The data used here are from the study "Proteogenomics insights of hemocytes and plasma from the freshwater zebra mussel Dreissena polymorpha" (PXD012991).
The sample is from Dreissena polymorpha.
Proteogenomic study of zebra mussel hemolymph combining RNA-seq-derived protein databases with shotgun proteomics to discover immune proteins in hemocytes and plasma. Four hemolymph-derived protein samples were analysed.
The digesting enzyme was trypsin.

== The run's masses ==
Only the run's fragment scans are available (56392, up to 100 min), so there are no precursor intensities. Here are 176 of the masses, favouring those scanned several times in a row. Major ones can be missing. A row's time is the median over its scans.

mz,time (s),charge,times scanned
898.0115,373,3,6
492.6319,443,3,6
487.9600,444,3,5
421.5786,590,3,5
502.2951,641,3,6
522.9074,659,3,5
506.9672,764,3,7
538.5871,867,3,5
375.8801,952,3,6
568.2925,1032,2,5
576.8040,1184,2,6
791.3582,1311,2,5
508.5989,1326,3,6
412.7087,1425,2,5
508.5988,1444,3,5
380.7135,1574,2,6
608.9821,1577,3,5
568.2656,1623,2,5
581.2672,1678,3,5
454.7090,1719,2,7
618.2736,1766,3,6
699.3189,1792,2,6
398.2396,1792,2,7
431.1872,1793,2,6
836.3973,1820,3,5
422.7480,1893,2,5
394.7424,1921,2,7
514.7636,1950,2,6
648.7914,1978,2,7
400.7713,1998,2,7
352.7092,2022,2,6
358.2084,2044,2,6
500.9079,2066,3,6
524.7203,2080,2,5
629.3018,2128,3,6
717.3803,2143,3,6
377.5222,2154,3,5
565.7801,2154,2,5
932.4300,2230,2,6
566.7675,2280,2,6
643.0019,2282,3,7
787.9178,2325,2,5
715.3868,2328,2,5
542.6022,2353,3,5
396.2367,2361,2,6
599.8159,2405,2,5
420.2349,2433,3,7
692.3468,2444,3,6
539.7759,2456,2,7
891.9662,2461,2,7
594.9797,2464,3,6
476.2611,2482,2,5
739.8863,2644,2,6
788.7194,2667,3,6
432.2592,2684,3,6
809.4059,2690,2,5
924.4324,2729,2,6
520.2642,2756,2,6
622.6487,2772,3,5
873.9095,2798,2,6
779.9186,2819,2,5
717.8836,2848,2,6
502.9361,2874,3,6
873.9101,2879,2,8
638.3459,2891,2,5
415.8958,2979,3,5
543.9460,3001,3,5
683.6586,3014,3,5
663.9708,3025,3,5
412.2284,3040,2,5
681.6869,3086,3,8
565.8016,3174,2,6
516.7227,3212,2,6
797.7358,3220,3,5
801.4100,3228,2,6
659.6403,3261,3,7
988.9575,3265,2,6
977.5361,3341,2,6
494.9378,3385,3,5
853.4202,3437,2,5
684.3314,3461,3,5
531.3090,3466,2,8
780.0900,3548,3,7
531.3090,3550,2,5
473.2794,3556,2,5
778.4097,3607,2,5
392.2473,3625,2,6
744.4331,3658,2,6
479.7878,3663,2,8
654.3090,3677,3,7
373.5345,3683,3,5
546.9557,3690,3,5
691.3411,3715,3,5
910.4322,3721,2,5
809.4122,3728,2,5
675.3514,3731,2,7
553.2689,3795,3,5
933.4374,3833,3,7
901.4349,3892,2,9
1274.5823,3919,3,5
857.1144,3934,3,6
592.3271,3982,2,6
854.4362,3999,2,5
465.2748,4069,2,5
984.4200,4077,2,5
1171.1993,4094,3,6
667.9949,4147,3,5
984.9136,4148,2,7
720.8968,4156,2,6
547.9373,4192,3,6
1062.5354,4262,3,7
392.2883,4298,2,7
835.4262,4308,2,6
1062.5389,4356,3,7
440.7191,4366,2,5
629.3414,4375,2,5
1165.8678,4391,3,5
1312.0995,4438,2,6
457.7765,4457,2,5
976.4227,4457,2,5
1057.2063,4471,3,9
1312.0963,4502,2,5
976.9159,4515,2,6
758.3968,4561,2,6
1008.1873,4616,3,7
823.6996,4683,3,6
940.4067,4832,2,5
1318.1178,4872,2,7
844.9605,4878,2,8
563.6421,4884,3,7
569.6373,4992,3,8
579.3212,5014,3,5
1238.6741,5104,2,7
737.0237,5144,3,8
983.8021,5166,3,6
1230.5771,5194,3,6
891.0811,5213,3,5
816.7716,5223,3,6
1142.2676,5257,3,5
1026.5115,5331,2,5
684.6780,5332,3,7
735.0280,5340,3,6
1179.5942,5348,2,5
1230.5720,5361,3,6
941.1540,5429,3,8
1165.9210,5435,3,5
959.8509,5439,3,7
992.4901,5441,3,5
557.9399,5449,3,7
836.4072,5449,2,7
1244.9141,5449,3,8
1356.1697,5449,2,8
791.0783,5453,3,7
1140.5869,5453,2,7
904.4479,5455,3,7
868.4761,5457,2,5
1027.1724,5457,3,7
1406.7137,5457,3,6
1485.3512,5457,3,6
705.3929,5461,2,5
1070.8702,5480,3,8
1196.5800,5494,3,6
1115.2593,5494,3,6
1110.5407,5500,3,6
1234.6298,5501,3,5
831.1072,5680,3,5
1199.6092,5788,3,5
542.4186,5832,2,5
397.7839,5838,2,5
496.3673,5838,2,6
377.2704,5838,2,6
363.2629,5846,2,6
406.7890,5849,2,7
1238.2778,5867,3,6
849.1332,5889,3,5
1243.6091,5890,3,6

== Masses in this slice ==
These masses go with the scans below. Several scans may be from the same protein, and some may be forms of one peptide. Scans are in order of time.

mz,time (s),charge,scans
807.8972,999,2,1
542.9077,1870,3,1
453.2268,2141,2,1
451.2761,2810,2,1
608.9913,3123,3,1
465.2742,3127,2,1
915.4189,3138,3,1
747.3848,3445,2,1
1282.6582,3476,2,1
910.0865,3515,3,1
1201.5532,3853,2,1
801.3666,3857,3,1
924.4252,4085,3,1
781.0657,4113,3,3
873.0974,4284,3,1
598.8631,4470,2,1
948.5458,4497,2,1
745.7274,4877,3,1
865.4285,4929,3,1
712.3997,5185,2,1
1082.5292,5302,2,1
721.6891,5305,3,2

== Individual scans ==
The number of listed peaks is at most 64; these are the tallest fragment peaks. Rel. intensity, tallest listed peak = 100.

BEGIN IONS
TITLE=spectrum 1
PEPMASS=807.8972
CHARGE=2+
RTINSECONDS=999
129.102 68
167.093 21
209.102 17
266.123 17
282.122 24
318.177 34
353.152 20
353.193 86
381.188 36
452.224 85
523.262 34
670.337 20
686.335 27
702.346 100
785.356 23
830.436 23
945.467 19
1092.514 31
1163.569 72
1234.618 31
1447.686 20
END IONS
Assignments: no ion series assigned
Shortlist: unknown

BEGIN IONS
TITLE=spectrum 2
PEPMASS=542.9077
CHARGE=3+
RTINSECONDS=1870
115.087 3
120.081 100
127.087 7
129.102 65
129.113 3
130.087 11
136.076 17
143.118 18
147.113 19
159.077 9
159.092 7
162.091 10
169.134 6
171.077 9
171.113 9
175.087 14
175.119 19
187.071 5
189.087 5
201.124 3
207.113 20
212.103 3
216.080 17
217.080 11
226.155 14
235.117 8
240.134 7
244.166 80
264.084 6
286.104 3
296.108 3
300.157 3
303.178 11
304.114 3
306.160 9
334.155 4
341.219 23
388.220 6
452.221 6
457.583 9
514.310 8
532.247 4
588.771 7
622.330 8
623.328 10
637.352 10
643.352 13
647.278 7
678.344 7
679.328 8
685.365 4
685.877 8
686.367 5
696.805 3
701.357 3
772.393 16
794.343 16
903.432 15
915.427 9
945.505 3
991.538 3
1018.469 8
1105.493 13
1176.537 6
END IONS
Assignments: 147.113 (y1), 244.166 (y2), 514.310 (y4), 643.352 (y5), 772.393 (y6), 903.432 (y7), 452.221 (y7^2+), 1018.469 (y8), 1105.493 (y9), 1176.537 (y10), 588.771 (y10^2+), 696.805 (y12^2+), 129.102 (y1-H2O), 130.087 (y1-NH3), 226.155 (y2-H2O), 207.113 (a2), 159.077 (int(AS)), 171.077 (int(ST-H2O)), 187.071 (int(DA)), 189.087 (int(ST)), 217.080 (int(TD)), 286.104 (int(STD-H2O)), 304.114 (int(STD)), 120.081 (F immonium), 129.113 (R immonium)
Shortlist:
#1 FSTDASDMEENRPK: confident, 99%
Protein: protein-tyrosine-phosphatase (DPMN_013076, A0A9D4N782)

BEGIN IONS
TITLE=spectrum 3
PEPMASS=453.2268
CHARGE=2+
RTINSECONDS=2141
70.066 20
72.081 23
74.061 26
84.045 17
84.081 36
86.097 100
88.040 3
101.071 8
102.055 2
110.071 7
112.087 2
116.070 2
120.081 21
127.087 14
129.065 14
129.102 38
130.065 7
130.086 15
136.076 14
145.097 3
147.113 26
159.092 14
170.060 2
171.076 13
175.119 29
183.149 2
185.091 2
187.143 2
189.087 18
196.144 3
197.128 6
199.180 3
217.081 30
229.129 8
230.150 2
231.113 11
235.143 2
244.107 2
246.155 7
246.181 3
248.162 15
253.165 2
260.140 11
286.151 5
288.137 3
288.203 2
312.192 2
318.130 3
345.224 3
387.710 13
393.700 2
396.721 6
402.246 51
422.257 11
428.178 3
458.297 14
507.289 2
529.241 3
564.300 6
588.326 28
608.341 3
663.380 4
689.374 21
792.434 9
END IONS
Assignments: 175.119 (y1), 246.155 (y2), 345.224 (y3), 402.246 (y4), 588.326 (y5), 689.374 (y6), 217.081 (b2), 318.130 (b3), 229.129 (y2-NH3), 286.151 (y5-NH3^2+), 393.700 (y7-H2O^2+), 74.061 (a1), 189.087 (a2), 72.081 (V immonium), 88.040 (D immonium), 112.087 (R-NH3 immonium), 159.092 (W immonium)
Shortlist:
#1 TDTWGVAR: confident, 99%
Protein: Reelin (DPMN_004902, A0A9D4RW06)

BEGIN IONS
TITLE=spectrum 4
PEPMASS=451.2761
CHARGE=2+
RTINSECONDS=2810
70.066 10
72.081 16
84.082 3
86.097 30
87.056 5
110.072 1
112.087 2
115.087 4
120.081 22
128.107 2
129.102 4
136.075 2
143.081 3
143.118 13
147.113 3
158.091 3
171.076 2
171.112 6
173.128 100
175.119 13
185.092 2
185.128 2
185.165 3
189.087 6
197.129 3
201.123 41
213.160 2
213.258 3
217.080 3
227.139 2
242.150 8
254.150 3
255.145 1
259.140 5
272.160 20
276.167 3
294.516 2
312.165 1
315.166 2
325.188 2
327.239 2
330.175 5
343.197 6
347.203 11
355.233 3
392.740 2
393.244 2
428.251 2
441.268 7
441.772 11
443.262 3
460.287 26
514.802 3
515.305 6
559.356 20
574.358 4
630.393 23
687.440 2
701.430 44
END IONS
Assignments: 175.119 (y1), 276.167 (y2), 347.203 (y3), 460.287 (y4), 559.356 (y5), 630.393 (y6), 701.430 (y7), 201.123 (b2), 272.160 (b3), 343.197 (b4), 158.091 (y1-NH3), 259.140 (y2-NH3), 330.175 (y3-NH3), 443.262 (y4-NH3), 254.150 (b3-H2O), 325.188 (b4-H2O), 173.128 (a2), 115.087 (int(AA-CO)), 143.081 (int(AA)), 143.118 (int(AV-CO)), 171.112 (int(AV)), 185.128 (int(LA)), 185.165 (int(VI-CO)), 213.160 (int(VI)), 242.150 (int(AAV)), 355.233 (int(LAAV)), 72.081 (V immonium), 86.097 (L/I immonium), 112.087 (R-NH3 immonium)
Shortlist:
#1 SLAAVIATR: confident, 99%
Protein: Uncharacterized protein (DPMN_021268, A0A9D4NNH3)

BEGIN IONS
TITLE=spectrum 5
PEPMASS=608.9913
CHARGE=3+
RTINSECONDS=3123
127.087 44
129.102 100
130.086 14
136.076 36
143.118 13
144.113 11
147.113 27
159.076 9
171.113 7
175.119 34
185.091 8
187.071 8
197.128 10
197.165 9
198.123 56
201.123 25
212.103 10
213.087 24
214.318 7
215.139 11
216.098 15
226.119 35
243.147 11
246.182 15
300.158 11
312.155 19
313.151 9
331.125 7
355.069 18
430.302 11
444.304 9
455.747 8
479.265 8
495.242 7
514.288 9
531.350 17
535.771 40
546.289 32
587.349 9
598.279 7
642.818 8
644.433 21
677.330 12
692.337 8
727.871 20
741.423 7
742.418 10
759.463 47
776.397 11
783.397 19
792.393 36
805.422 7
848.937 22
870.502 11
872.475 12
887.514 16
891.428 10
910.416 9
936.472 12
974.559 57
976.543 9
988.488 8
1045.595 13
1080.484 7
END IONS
Assignments: 175.119 (y1), 444.304 (y3), 535.771 (y8^2+), 642.818 (y10^2+), 727.871 (y12^2+), 792.393 (y13^2+), 848.937 (y14^2+), 136.076 (Y immonium)
Shortlist:
#1 KIEGIVDYANYDLRR: confident, 99%
Protein: VWFD domain-containing protein (DPMN_085264, A0A9D3YFR2)

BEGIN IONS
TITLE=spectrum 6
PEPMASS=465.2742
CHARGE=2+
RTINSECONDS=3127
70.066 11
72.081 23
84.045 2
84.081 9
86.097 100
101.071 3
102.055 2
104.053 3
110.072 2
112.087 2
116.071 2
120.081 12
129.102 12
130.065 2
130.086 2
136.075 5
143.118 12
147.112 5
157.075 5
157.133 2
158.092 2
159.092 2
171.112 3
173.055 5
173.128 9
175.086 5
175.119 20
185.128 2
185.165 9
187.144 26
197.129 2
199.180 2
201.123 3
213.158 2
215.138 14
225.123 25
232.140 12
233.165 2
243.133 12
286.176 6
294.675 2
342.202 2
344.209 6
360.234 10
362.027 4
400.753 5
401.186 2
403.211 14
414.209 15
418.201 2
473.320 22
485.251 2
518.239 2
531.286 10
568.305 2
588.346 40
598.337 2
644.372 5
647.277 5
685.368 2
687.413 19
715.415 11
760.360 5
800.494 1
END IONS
Assignments: 175.119 (y1), 232.140 (y2), 418.201 (y4), 531.286 (y5), 644.372 (y6), 715.415 (y7), 215.138 (b2), 286.176 (b3), 158.092 (y1-NH3), 197.129 (b2-H2O), 187.144 (a2), 86.097 (L/I immonium), 112.087 (R-NH3 immonium)
Shortlist:
#1 TLAILADGR: confident, 99%
Protein: VWFD domain-containing protein (DPMN_085264, A0A9D3YFR2)

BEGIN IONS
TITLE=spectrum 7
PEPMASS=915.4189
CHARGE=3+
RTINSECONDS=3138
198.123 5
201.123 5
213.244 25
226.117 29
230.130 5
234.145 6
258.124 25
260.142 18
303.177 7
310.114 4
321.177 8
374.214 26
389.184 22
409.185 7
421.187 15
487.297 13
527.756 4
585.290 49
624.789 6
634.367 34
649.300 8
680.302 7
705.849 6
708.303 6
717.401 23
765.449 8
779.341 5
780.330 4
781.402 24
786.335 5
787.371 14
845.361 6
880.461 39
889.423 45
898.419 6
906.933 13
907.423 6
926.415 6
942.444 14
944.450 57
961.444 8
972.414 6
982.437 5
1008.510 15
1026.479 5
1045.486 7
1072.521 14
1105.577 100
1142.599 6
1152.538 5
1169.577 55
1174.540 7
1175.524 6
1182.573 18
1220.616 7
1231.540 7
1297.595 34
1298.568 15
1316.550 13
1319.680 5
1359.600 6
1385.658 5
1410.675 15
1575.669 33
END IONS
Assignments: 303.177 (y2), 374.214 (y3), 487.297 (y4), 634.367 (y5), 781.402 (y6), 1072.521 (y8), 1169.577 (y9), 585.290 (y9^2+), 1385.658 (y11), 260.142 (b2), 389.184 (b3), 708.303 (b6), 845.361 (b7), 1045.486 (b9), 1231.540 (b11), 1359.600 (b12), 680.302 (b12^2+), 1575.669 (b14), 982.437 (b17^2+), 717.401 (y6-CH4SO), 880.461 (y7-CH4SO), 1105.577 (y9-CH4SO), 1152.538 (y9-NH3), 926.415 (b8-H2O), 779.341 (b14-H2O^2+), 198.123 (int(PQ-CO)), 201.123 (int(VT)), 226.117 (int(PQ)), 310.114 (int(GDH)), 409.185 (int(GDHV))
Shortlist:
#1 MKEFGDHVTEGQTDPQYM[Oxidation]FLAQR: confident, 99%
Protein: Uncharacterized protein (DPMN_099614, A0A9D4LE84)

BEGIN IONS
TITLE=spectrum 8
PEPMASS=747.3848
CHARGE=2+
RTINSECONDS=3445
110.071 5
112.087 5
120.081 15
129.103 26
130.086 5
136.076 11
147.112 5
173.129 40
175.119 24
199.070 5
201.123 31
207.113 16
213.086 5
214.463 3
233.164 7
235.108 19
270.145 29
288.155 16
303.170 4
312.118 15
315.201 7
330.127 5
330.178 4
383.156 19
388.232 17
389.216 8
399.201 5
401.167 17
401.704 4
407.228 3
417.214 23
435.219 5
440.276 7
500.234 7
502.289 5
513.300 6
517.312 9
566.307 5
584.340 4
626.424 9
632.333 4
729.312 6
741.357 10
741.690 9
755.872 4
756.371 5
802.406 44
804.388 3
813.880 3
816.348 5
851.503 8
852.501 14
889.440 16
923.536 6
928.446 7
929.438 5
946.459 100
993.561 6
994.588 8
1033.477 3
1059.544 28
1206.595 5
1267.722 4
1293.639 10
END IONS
Assignments: 175.119 (y1), 388.232 (y3), 802.406 (y7), 401.704 (y7^2+), 889.440 (y8), 946.459 (y9), 1059.544 (y10), 1293.639 (y12), 201.123 (b2), 288.155 (b3), 435.219 (b4), 928.446 (y9-H2O), 929.438 (y9-NH3), 270.145 (b3-H2O), 417.214 (b4-H2O), 173.129 (a2), 407.228 (a4), 207.113 (int(SF-CO)), 235.108 (int(SF)), 112.087 (R-NH3 immonium), 120.081 (F immonium)
Shortlist:
#1 SISFIGSPTTDNVR: confident, 99%
Protein: Reelin (DPMN_004902, A0A9D4RW06)

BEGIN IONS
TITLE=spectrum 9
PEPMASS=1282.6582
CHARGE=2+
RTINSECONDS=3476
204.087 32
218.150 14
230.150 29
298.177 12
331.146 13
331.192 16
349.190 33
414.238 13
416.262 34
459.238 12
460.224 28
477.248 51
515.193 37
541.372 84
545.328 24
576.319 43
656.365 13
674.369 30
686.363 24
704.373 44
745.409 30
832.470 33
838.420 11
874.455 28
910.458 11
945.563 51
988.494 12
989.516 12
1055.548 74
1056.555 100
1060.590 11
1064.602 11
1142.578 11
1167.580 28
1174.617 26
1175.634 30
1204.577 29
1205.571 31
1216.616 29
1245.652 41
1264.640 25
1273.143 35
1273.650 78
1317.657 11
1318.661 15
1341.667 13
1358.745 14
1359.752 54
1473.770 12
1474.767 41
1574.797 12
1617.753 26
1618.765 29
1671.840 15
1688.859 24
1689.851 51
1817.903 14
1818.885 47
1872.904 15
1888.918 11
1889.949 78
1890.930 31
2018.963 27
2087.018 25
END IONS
Assignments: no ion series assigned
Shortlist: unidentified

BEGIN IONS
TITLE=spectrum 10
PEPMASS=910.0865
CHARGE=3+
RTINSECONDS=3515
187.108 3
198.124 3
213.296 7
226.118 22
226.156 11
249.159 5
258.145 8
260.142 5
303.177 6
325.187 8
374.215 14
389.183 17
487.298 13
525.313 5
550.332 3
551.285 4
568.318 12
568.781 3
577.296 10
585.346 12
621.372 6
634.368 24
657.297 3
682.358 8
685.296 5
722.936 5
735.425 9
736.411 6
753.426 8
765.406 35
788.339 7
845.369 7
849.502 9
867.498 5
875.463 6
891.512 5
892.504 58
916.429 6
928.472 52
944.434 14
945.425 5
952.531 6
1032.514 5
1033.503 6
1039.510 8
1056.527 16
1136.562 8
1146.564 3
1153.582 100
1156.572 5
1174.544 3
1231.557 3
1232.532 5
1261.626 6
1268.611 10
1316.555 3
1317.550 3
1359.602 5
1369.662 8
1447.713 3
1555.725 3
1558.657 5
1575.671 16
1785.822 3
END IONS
Relative to scan 7, this peptide measures about 16.00 Da lighter. Recurring here: that scan's b7, b11, b12, b14, y2, y3, y4 and y5. Shifted by that mass, divided by the ion's charge: scan 7's y6 to 765.406, y8 to 1056.527, y9 to 1153.582, y9^2+ to 577.296, y11 to 1369.662.
Assignments: 303.177 (y2), 374.215 (y3), 487.298 (y4), 634.368 (y5), 765.406 (y6), 928.472 (y7), 1056.527 (y8), 1153.582 (y9), 577.296 (y9^2+), 1268.611 (y10), 1369.662 (y11), 260.142 (b2), 389.183 (b3), 845.369 (b7), 944.434 (b8), 1231.557 (b11), 1359.602 (b12), 1575.671 (b14), 788.339 (b14^2+), 1039.510 (y8-NH3), 1136.562 (y9-NH3), 568.781 (y9-NH3^2+), 1558.657 (b14-NH3), 198.124 (int(PQ-CO)), 226.118 (int(PQ)), 258.145 (int(KE))
Shortlist:
#1 MKEFGDHVTEGQTDPQYMFLAQR: confident, 99%
Protein: Uncharacterized protein (DPMN_099614, A0A9D4LE84)

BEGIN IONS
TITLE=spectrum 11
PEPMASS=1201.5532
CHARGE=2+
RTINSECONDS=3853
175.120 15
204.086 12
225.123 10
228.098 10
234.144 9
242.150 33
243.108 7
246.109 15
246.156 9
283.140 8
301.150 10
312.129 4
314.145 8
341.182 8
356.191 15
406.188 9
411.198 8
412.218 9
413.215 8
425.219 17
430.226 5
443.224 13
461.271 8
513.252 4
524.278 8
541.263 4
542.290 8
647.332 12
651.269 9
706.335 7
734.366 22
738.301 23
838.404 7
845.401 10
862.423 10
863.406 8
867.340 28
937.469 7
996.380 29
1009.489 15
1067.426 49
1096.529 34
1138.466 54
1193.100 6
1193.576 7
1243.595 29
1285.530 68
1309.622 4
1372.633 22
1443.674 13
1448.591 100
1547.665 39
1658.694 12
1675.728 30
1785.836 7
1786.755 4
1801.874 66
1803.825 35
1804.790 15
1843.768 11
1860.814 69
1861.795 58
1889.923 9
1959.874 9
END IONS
Assignments: 175.120 (y1), 246.156 (y2), 406.188 (y3), 651.269 (y11^2+), 1448.591 (y12), 1547.665 (y13), 1675.728 (y14), 1860.814 (y16), 1959.874 (y17), 242.150 (b2), 356.191 (b3), 443.224 (b4), 542.290 (b5), 1658.694 (y14-NH3), 1786.755 (y15-NH3), 1843.768 (y16-NH3), 225.123 (b2-NH3), 425.219 (b4-H2O), 524.278 (b5-H2O), 838.404 (b8-NH3), 937.469 (b9-NH3), 283.140 (int(NSV-H2O)), 301.150 (int(NSV)), 314.145 (int(GQQ)), 413.215 (int(VGQQ))
Shortlist:
#1 IQNSVGQQVFFAAEESNM[Oxidation]C[Carbamidomethyl]AR: confident, 99%
Protein: a variant or close relative of Phospholipid scramblase (DPMN_157694, A0A9D4ILA2)

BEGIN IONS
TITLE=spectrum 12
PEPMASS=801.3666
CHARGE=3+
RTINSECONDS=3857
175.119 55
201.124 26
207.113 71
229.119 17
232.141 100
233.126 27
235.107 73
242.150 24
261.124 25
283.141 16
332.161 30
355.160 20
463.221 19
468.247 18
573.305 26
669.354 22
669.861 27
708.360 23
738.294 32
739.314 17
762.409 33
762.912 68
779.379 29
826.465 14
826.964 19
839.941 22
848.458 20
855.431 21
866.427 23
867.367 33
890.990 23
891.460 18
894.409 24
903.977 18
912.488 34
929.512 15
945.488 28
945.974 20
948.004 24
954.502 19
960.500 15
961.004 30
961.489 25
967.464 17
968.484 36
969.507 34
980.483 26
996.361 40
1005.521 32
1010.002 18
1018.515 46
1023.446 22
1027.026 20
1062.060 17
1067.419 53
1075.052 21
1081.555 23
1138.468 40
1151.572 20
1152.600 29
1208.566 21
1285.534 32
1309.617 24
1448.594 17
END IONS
The same neutral mass as scan 11, at another charge and at about the same time. Recurring here: that scan's b2, y1 and y12.
Assignments: 175.119 (y1), 1448.594 (y12), 242.150 (b2), 855.431 (b8), 954.502 (b9)
Shortlist:
#1 IQNSVGQQVFFAAEESNM[Oxidation]C[Carbamidomethyl]AR: possible, 60%
Protein: a variant or close relative of Phospholipid scramblase (DPMN_157694, A0A9D4ILA2), if the peptide is right
Probably mixed in: DLFHPEQLITGKEDAANNYAR/3 at m/z 801.39, with 229.119 (b2), 779.379 (y7), 894.409 (y8), 980.483 (b8), 1023.446 (y9), 1208.566 (y11), 1309.617 (y12)

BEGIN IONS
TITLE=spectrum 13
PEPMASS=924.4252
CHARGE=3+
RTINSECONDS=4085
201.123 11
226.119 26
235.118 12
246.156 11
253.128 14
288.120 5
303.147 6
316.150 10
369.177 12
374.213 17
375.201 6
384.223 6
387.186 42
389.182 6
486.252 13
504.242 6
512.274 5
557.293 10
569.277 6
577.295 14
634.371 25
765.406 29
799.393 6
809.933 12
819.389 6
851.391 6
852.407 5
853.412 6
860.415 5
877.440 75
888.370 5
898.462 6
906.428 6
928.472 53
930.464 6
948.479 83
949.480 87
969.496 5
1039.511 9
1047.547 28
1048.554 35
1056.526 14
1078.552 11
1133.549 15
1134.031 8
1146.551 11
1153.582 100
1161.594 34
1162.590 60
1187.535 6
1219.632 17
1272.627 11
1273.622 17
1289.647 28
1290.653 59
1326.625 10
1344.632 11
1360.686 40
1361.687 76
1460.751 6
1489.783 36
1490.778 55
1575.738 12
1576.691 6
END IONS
Assignments: 374.213 (y3), 634.371 (y5), 765.406 (y6), 928.472 (y7), 1056.526 (y8), 1153.582 (y9), 577.295 (y9^2+), 303.147 (b2), 888.370 (b7), 1039.511 (y8-NH3)
Shortlist:
#1 MK[Carbamyl]EFGDHVTEGQTDPQYMFLAQR: unlikely, 35%
Protein: Uncharacterized protein (DPMN_099614, A0A9D4LE84), if the peptide is right

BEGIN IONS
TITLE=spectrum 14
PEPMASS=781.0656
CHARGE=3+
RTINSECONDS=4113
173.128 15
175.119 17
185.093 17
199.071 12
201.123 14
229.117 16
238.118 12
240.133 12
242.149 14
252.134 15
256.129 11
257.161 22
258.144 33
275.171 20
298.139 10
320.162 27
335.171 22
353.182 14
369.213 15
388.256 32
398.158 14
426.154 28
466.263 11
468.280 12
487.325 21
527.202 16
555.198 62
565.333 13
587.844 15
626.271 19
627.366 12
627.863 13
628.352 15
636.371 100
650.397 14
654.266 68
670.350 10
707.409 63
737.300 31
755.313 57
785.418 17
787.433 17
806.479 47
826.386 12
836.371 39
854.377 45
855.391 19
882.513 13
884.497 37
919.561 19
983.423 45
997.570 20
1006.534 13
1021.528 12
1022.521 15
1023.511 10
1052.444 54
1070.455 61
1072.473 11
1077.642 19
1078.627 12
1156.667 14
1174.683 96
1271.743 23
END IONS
Assignments: 275.171 (y2), 388.256 (y3), 487.325 (y4), 707.409 (y6), 806.479 (y7), 919.561 (y8), 1077.642 (y10), 1174.683 (y11), 587.844 (y11^2+), 1271.743 (y12), 636.371 (y12^2+), 426.154 (b4), 555.198 (b5), 654.266 (b6), 755.313 (b7), 854.377 (b8), 983.423 (b9), 1070.455 (b10), 257.161 (y2-H2O), 258.144 (y2-NH3), 1156.667 (y11-H2O), 627.366 (y12-H2O^2+), 627.863 (y12-NH3^2+), 737.300 (b7-H2O), 836.371 (b8-H2O), 1052.444 (b10-H2O), 398.158 (a4), 527.202 (a5), 626.271 (a6), 826.386 (a8), 173.128 (int(VT-CO)), 185.093 (int(SP)), 201.123 (int(VT)), 229.117 (int(EV)), 238.118 (int(PGT-H2O)), 242.149 (int(LQ)), 252.134 (int(PPG)), 256.129 (int(PGT)), 320.162 (int(VGY)), 353.182 (int(PPGT)), 369.213 (int(PGTL)), 466.263 (int(PPGTL)), 468.280 (int(PGTLV)), 565.333 (int(PPGTLV))
Shortlist:
#1 GC[Carbamidomethyl]AHEVTVESPPGTLVGYVLQK: confident, 99%
Protein: Phospholipid scramblase (DPMN_157694, A0A9D4ILA2)

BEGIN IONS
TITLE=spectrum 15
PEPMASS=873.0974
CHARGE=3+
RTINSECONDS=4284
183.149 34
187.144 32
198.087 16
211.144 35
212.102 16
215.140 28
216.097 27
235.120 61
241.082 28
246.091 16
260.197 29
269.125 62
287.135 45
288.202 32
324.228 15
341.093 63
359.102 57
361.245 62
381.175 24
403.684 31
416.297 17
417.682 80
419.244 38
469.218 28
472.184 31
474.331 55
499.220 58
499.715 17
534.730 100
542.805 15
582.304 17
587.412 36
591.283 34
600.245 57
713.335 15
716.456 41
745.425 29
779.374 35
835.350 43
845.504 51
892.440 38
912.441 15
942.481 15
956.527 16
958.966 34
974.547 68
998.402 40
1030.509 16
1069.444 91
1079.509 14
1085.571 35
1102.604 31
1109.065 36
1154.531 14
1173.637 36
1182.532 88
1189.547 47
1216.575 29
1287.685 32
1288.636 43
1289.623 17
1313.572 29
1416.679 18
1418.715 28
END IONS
Assignments: 260.197 (y2), 361.245 (y3), 474.331 (y4), 587.412 (y5), 716.456 (y6), 845.504 (y7), 974.547 (y8), 1102.604 (y9), 1173.637 (y10), 1287.685 (y11), 1418.715 (y12), 216.097 (b2), 956.527 (y8-H2O), 1085.571 (y9-NH3), 542.805 (y9-H2O^2+), 198.087 (b2-H2O), 359.102 (b3-NH3), 472.184 (b4-NH3), 600.245 (b5-H2O), 835.350 (b7-NH3), 417.682 (b7-H2O^2+), 998.402 (b8-NH3), 499.220 (b8-H2O^2+), 499.715 (b8-NH3^2+), 1069.444 (b9-NH3), 534.730 (b9-H2O^2+), 1182.532 (b10-NH3), 591.283 (b10-H2O^2+), 1313.572 (b11-NH3), 187.144 (int(LT-CO)), 215.140 (int(LT)), 235.120 (int(PH)), 246.091 (int(MN)), 469.218 (int(PHYA)), 582.304 (int(PHYAI))
Shortlist:
#1 QSC[Carbamidomethyl]IEPHYAIMNAQEEELLTIK: confident, 99%
Protein: Phospholipid scramblase (DPMN_157694, A0A9D4ILA2)

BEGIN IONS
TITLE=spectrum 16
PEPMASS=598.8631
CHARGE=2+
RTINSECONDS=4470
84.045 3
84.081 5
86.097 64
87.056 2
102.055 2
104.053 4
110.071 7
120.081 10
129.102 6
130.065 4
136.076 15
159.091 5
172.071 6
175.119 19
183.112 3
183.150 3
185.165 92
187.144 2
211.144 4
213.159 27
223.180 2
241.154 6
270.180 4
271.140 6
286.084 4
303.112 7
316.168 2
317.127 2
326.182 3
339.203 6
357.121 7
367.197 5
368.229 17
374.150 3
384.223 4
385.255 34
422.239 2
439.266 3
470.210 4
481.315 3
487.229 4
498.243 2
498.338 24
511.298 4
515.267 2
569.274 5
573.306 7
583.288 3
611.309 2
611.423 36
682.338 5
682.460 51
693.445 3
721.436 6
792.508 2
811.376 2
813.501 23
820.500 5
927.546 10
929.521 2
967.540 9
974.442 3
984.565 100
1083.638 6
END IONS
Assignments: 175.119 (y1), 385.255 (y3), 498.338 (y4), 611.423 (y5), 682.460 (y6), 813.501 (y7), 927.546 (y8), 984.565 (y9), 1083.638 (y10), 213.159 (b2), 270.180 (b3), 384.223 (b4), 515.267 (b5), 368.229 (y3-NH3), 481.315 (y4-NH3), 967.540 (y9-NH3), 367.197 (b4-NH3), 569.274 (b6-NH3), 185.165 (a2), 172.071 (int(GN)), 183.150 (int(LP-CO)), 211.144 (int(LP)), 271.140 (int(VGN)), 303.112 (int(GNM)), 316.168 (int(MAL)), 317.127 (int(NMA)), 374.150 (int(GNMA)), 86.097 (L/I immonium), 87.056 (N immonium), 104.053 (M immonium)
Shortlist:
#1 LVGNMALLPLR: confident, 99%
Protein: Actin-related protein 2/3 complex subunit 3 (DPMN_010265, A0A9D4MYH8)

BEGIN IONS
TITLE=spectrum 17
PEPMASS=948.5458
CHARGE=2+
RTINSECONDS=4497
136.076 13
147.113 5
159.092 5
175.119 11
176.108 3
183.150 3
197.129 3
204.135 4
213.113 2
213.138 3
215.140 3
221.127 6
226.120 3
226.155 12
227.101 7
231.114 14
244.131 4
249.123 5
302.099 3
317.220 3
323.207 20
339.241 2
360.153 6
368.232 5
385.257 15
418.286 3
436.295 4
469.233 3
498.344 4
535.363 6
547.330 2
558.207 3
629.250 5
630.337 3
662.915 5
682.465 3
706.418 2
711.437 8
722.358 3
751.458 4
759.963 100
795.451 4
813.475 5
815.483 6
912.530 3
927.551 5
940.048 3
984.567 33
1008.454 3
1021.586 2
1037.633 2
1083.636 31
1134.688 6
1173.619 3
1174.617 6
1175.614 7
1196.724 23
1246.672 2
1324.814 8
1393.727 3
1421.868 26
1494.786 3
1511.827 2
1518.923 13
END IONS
Against scan 16, this peptide measures about 699.37 Da heavier. Shared peaks include scan 16's y1, y3, y4, y6, y8, y9 and y10. Moved by the same mass: scan 16's b2 to 912.530 (b8 here).
Assignments: 175.119 (y1), 385.257 (y3), 498.344 (y4), 682.465 (y6), 927.551 (y8), 984.567 (y9), 1083.636 (y10), 1196.724 (y11), 1324.814 (y12), 662.915 (y12^2+), 1421.868 (y13), 711.437 (y13^2+), 1518.923 (y14), 759.963 (y14^2+), 249.123 (b2), 912.530 (b8), 1511.827 (b14), 368.232 (y3-NH3), 751.458 (y14-NH3^2+), 815.483 (y15-H2O^2+), 231.114 (b2-H2O), 360.153 (b3-H2O), 795.451 (b7-H2O), 1494.786 (b14-NH3), 221.127 (a2), 226.155 (int(PK)), 227.101 (int(EP)), 323.207 (int(PPK)), 339.241 (int(PKL)), 436.295 (int(PPKL)), 535.363 (int(PPKLV))
Shortlist:
#1 FTEPPKLVGNMALLPLR: confident, 99%
Protein: Actin-related protein 2/3 complex subunit 3 (DPMN_010265, A0A9D4MYH8)

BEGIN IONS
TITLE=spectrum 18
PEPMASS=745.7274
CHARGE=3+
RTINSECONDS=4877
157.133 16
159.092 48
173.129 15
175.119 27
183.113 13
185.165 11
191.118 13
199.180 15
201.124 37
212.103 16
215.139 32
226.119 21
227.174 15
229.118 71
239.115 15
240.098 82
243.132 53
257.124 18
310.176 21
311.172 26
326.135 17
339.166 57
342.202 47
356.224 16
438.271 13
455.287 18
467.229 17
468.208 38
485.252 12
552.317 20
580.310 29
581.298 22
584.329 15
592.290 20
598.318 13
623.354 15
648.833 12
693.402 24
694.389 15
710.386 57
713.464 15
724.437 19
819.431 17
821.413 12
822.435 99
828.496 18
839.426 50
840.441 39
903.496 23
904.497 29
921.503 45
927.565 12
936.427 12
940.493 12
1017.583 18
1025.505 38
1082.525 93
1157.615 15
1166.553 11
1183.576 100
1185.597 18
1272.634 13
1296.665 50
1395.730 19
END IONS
Assignments: 310.176 (y2), 438.271 (y3), 552.317 (y4), 623.354 (y5), 710.386 (y6), 839.426 (y7), 1025.505 (y8), 1082.525 (y9), 1183.576 (y10), 592.290 (y10^2+), 1296.665 (y11), 648.833 (y11^2+), 1395.730 (y12), 819.431 (y14^2+), 940.493 (y16^2+), 257.124 (b2), 598.318 (b5), 840.441 (b7), 821.413 (y7-H2O), 1166.553 (y10-NH3), 239.115 (b2-H2O), 240.098 (b2-NH3), 339.166 (b3-NH3), 467.229 (b4-H2O), 468.208 (b4-NH3), 580.310 (b5-H2O), 581.298 (b5-NH3), 822.435 (b7-H2O), 921.503 (b8-H2O), 199.180 (int(LL-CO)), 201.124 (int(VE-CO)), 215.139 (int(LT)), 227.174 (int(LL)), 229.118 (int(VE)), 243.132 (int(EL)), 342.202 (int(VEL)), 455.287 (int(VELL)), 159.092 (W immonium)
Shortlist:
#1 QQVELLEVLTGWESANKYK: confident, 99%
Protein: Phospholipid scramblase (DPMN_157694, A0A9D4ILA2)

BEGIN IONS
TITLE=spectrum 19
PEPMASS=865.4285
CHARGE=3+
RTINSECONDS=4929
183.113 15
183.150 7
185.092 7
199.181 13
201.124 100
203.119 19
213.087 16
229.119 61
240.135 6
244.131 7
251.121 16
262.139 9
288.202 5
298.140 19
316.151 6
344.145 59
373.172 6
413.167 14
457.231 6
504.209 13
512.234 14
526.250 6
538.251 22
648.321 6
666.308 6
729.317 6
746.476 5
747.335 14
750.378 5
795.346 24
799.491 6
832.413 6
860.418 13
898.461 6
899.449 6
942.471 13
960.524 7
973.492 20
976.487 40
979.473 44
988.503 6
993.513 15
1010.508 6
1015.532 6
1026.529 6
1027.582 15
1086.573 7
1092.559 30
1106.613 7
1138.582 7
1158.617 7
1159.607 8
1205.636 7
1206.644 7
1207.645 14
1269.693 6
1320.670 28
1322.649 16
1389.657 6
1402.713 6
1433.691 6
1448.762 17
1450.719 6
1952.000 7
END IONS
Assignments: 262.139 (y2), 538.251 (y4), 666.308 (y5), 795.346 (y6), 979.473 (y8), 1092.559 (y9), 1205.636 (y10), 1320.670 (y11), 1448.762 (y12), 976.487 (y16^2+), 229.119 (b2), 344.145 (b3), 457.231 (b4), 1389.657 (b12), 244.131 (y2-H2O), 373.172 (y3-H2O), 526.250 (b5-H2O), 201.124 (a2), 316.151 (a3), 185.092 (int(PD-CO)), 213.087 (int(PD)), 504.209 (int(PDYQ)), 747.335 (int(PDYQKD)), 1206.644 (y10 M+1)
Shortlist:
#1 DLDLSVPDYQKDIILAEQFEDK: probable, 90%
Protein: Reelin (DPMN_004902, A0A9D4RW06)

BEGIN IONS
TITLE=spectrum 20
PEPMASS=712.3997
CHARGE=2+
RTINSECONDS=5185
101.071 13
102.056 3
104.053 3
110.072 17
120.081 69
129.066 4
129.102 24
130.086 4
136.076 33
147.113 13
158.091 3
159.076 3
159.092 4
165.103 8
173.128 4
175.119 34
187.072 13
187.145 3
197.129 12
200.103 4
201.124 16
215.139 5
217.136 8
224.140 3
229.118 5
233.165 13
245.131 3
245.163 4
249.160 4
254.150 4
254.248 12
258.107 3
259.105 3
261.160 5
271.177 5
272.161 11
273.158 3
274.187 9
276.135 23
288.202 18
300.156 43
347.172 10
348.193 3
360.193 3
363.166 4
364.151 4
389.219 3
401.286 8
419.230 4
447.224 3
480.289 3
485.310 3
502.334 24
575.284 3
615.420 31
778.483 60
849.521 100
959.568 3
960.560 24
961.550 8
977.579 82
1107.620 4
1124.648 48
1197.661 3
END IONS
Assignments: 175.119 (y1), 288.202 (y2), 401.286 (y3), 502.334 (y4), 615.420 (y5), 778.483 (y6), 849.521 (y7), 977.579 (y8), 1124.648 (y9), 187.072 (b2), 300.156 (b3), 447.224 (b4), 575.284 (b5), 158.091 (y1-NH3), 271.177 (y2-NH3), 485.310 (y4-NH3), 959.568 (y8-H2O), 960.560 (y8-NH3), 480.289 (y8-H2O^2+), 1107.620 (y9-NH3), 159.076 (a2), 272.161 (a3), 419.230 (a4), 187.145 (int(IT-CO)), 197.129 (int(IT-H2O)), 200.103 (int(QA)), 201.124 (int(DI-CO)), 215.139 (int(IT)), 229.118 (int(DI)), 233.165 (int(IF-CO)), 261.160 (int(IF)), 276.135 (int(FQ)), 347.172 (int(FQA)), 348.193 (int(AYI)), 363.166 (int(QAY)), 389.219 (int(IFQ)), 101.071 (Q immonium), 120.081 (F immonium), 136.076 (Y immonium)
Shortlist:
#1 ADIFQAYITLLR: confident, 99%
Protein: Uncharacterized protein (DPMN_021268, A0A9D4NNH3)

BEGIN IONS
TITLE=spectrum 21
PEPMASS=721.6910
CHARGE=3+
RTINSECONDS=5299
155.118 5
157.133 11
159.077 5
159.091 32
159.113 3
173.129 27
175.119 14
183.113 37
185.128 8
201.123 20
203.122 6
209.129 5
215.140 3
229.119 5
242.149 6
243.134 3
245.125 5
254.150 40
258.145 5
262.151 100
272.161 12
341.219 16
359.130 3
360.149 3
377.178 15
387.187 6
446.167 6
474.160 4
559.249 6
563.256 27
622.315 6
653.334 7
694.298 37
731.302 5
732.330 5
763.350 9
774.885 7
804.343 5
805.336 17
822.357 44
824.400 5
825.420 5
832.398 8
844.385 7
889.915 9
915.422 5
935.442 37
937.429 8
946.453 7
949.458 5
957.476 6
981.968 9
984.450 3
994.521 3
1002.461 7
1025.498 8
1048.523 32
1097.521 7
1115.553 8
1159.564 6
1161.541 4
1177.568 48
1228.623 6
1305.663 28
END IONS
Assignments: 175.119 (y1), 262.151 (y2), 377.178 (y3), 563.256 (y4), 694.298 (y5), 822.357 (y6), 935.442 (y7), 1048.523 (y8), 1177.568 (y9), 1305.663 (y10), 653.334 (y10^2+), 774.885 (y12^2+), 832.398 (y13^2+), 889.915 (y14^2+), 946.453 (y15^2+), 981.968 (y16^2+), 1025.498 (y17^2+), 201.123 (b2), 272.161 (b3), 1228.623 (b11), 245.125 (y2-NH3), 360.149 (y3-NH3), 804.343 (y6-H2O), 805.336 (y6-NH3), 1159.564 (y9-H2O), 183.113 (b2-H2O), 254.150 (b3-H2O), 1097.521 (b10-H2O), 173.129 (a2), 157.133 (int(AL-CO)), 159.077 (int(SA)), 185.128 (int(AL)), 215.140 (int(EL-CO)), 229.119 (int(LD)), 242.149 (int(LQ)), 243.134 (int(EL)), 258.145 (int(KE)), 387.187 (int(SALD)), 474.160 (int(DDGW)), 159.091 (W immonium)
Shortlist:
#1 LSALDDGWKELLQMWDSR: confident, 99%
Protein: Uncharacterized protein (DPMN_099614, A0A9D4LE84)

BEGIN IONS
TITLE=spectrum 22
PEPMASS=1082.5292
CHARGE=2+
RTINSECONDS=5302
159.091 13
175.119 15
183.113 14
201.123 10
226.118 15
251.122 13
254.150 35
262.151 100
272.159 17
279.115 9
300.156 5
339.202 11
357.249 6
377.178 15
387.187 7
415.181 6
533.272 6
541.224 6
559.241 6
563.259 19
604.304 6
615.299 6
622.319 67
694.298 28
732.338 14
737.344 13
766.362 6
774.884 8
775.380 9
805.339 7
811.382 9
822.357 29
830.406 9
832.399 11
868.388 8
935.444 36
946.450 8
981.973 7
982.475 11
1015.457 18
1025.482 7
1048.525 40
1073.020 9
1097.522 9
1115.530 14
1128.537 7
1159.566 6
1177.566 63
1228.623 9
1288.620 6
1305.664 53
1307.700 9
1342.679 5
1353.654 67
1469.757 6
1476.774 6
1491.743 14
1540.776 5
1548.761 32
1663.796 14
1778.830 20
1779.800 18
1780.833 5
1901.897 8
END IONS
Assignments: 175.119 (y1), 262.151 (y2), 377.178 (y3), 563.259 (y4), 694.298 (y5), 822.357 (y6), 935.444 (y7), 1048.525 (y8), 1177.566 (y9), 1305.664 (y10), 1491.743 (y11), 1548.761 (y12), 774.884 (y12^2+), 1663.796 (y13), 832.399 (y13^2+), 1778.830 (y14), 946.450 (y15^2+), 981.973 (y16^2+), 1025.482 (y17^2+), 201.123 (b2), 272.159 (b3), 615.299 (b6), 1115.530 (b10), 1228.623 (b11), 1469.757 (b13), 1901.897 (b16), 1159.566 (y9-H2O), 183.113 (b2-H2O), 254.150 (b3-H2O), 1097.522 (b10-H2O), 1073.020 (parent-H2O^2+), 300.156 (int(ALD)), 387.187 (int(SALD)), 415.181 (int(ALDD)), 159.091 (W immonium), 775.380 (y12^2+ M+1), 982.475 (y16^2+ M+1)
Shortlist:
#1 LSALDDGWKELLQMWDSR via the M+1 peak: confident, 99%
Protein: Uncharacterized protein (DPMN_099614, A0A9D4LE84)

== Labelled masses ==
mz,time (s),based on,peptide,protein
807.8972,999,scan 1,not assigned,-
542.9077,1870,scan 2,FSTDASDMEENRPK,protein-tyrosine-phosphatase (A0A9D4N782)
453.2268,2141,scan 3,TDTWGVAR,Reelin (A0A9D4RW06)
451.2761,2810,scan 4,SLAAVIATR,Uncharacterized protein (A0A9D4NNH3)
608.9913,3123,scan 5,KIEGIVDYANYDLRR,VWFD domain-containing protein (A0A9D3YFR2)
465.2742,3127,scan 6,TLAILADGR,VWFD domain-containing protein (A0A9D3YFR2)
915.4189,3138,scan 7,MKEFGDHVTEGQTDPQYM[Oxidation]FLAQR,Uncharacterized protein (A0A9D4LE84)
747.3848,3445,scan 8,SISFIGSPTTDNVR,Reelin (A0A9D4RW06)
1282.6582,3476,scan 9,not assigned,-
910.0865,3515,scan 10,MKEFGDHVTEGQTDPQYMFLAQR,Uncharacterized protein (A0A9D4LE84)
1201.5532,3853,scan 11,IQNSVGQQVFFAAEESNM[Oxidation]C[Carbamidomethyl]AR,a variant or close relative of Phospholipid scramblase (A0A9D4ILA2)
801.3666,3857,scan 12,IQNSVGQQVFFAAEESNM[Oxidation]C[Carbamidomethyl]AR (uncertain),"a variant or close relative of Phospholipid scramblase (A0A9D4ILA2), if the peptide is right"
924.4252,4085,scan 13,MK[Carbamyl]EFGDHVTEGQTDPQYMFLAQR (only a guess),"Uncharacterized protein (A0A9D4LE84), if the peptide is right"
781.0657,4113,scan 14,GC[Carbamidomethyl]AHEVTVESPPGTLVGYVLQK,Phospholipid scramblase (A0A9D4ILA2)
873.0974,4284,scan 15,QSC[Carbamidomethyl]IEPHYAIMNAQEEELLTIK,Phospholipid scramblase (A0A9D4ILA2)
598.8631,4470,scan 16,LVGNMALLPLR,Actin-related protein 2/3 complex subunit 3 (A0A9D4MYH8)
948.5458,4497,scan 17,FTEPPKLVGNMALLPLR,Actin-related protein 2/3 complex subunit 3 (A0A9D4MYH8)
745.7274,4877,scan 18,QQVELLEVLTGWESANKYK,Phospholipid scramblase (A0A9D4ILA2)
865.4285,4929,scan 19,DLDLSVPDYQKDIILAEQFEDK,Reelin (A0A9D4RW06)
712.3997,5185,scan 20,ADIFQAYITLLR,Uncharacterized protein (A0A9D4NNH3)
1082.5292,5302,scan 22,LSALDDGWKELLQMWDSR via the M+1 peak,Uncharacterized protein (A0A9D4LE84)
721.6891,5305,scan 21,LSALDDGWKELLQMWDSR,Uncharacterized protein (A0A9D4LE84)

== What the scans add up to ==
- Scans 3, 8 and 19: 3 peptides of Reelin (DPMN_004902, A0A9D4RW06). These scans cover residues 515-536, 1014-1027 and 1132-1139 of its 1178 residues.
- Scans 4 and 20: 2 peptides of Uncharacterized protein (DPMN_021268, A0A9D4NNH3). These scans cover residues 65-73 and 163-174 of its 192 residues.
- Scans 5 and 6: 2 peptides of VWFD domain-containing protein (DPMN_085264, A0A9D3YFR2). These scans cover residues 2161-2175 and 3189-3197 of its 3303 residues.
- Scans 7, 10, 21 and 22: 2 peptides of Uncharacterized protein (DPMN_099614, A0A9D4LE84). These scans cover residues 1-41 of its 81 residues. Scan 13 may belong here too.
- Scans 11, 14, 15 and 18: 4 peptides of Phospholipid scramblase (DPMN_157694, A0A9D4ILA2) or of its close relatives. Scan 12 may belong here too.
- Scans 16 and 17: 2 peptides of Actin-related protein 2/3 complex subunit 3 (DPMN_010265, A0A9D4MYH8). These scans cover residues 8-24 of its 177 residues.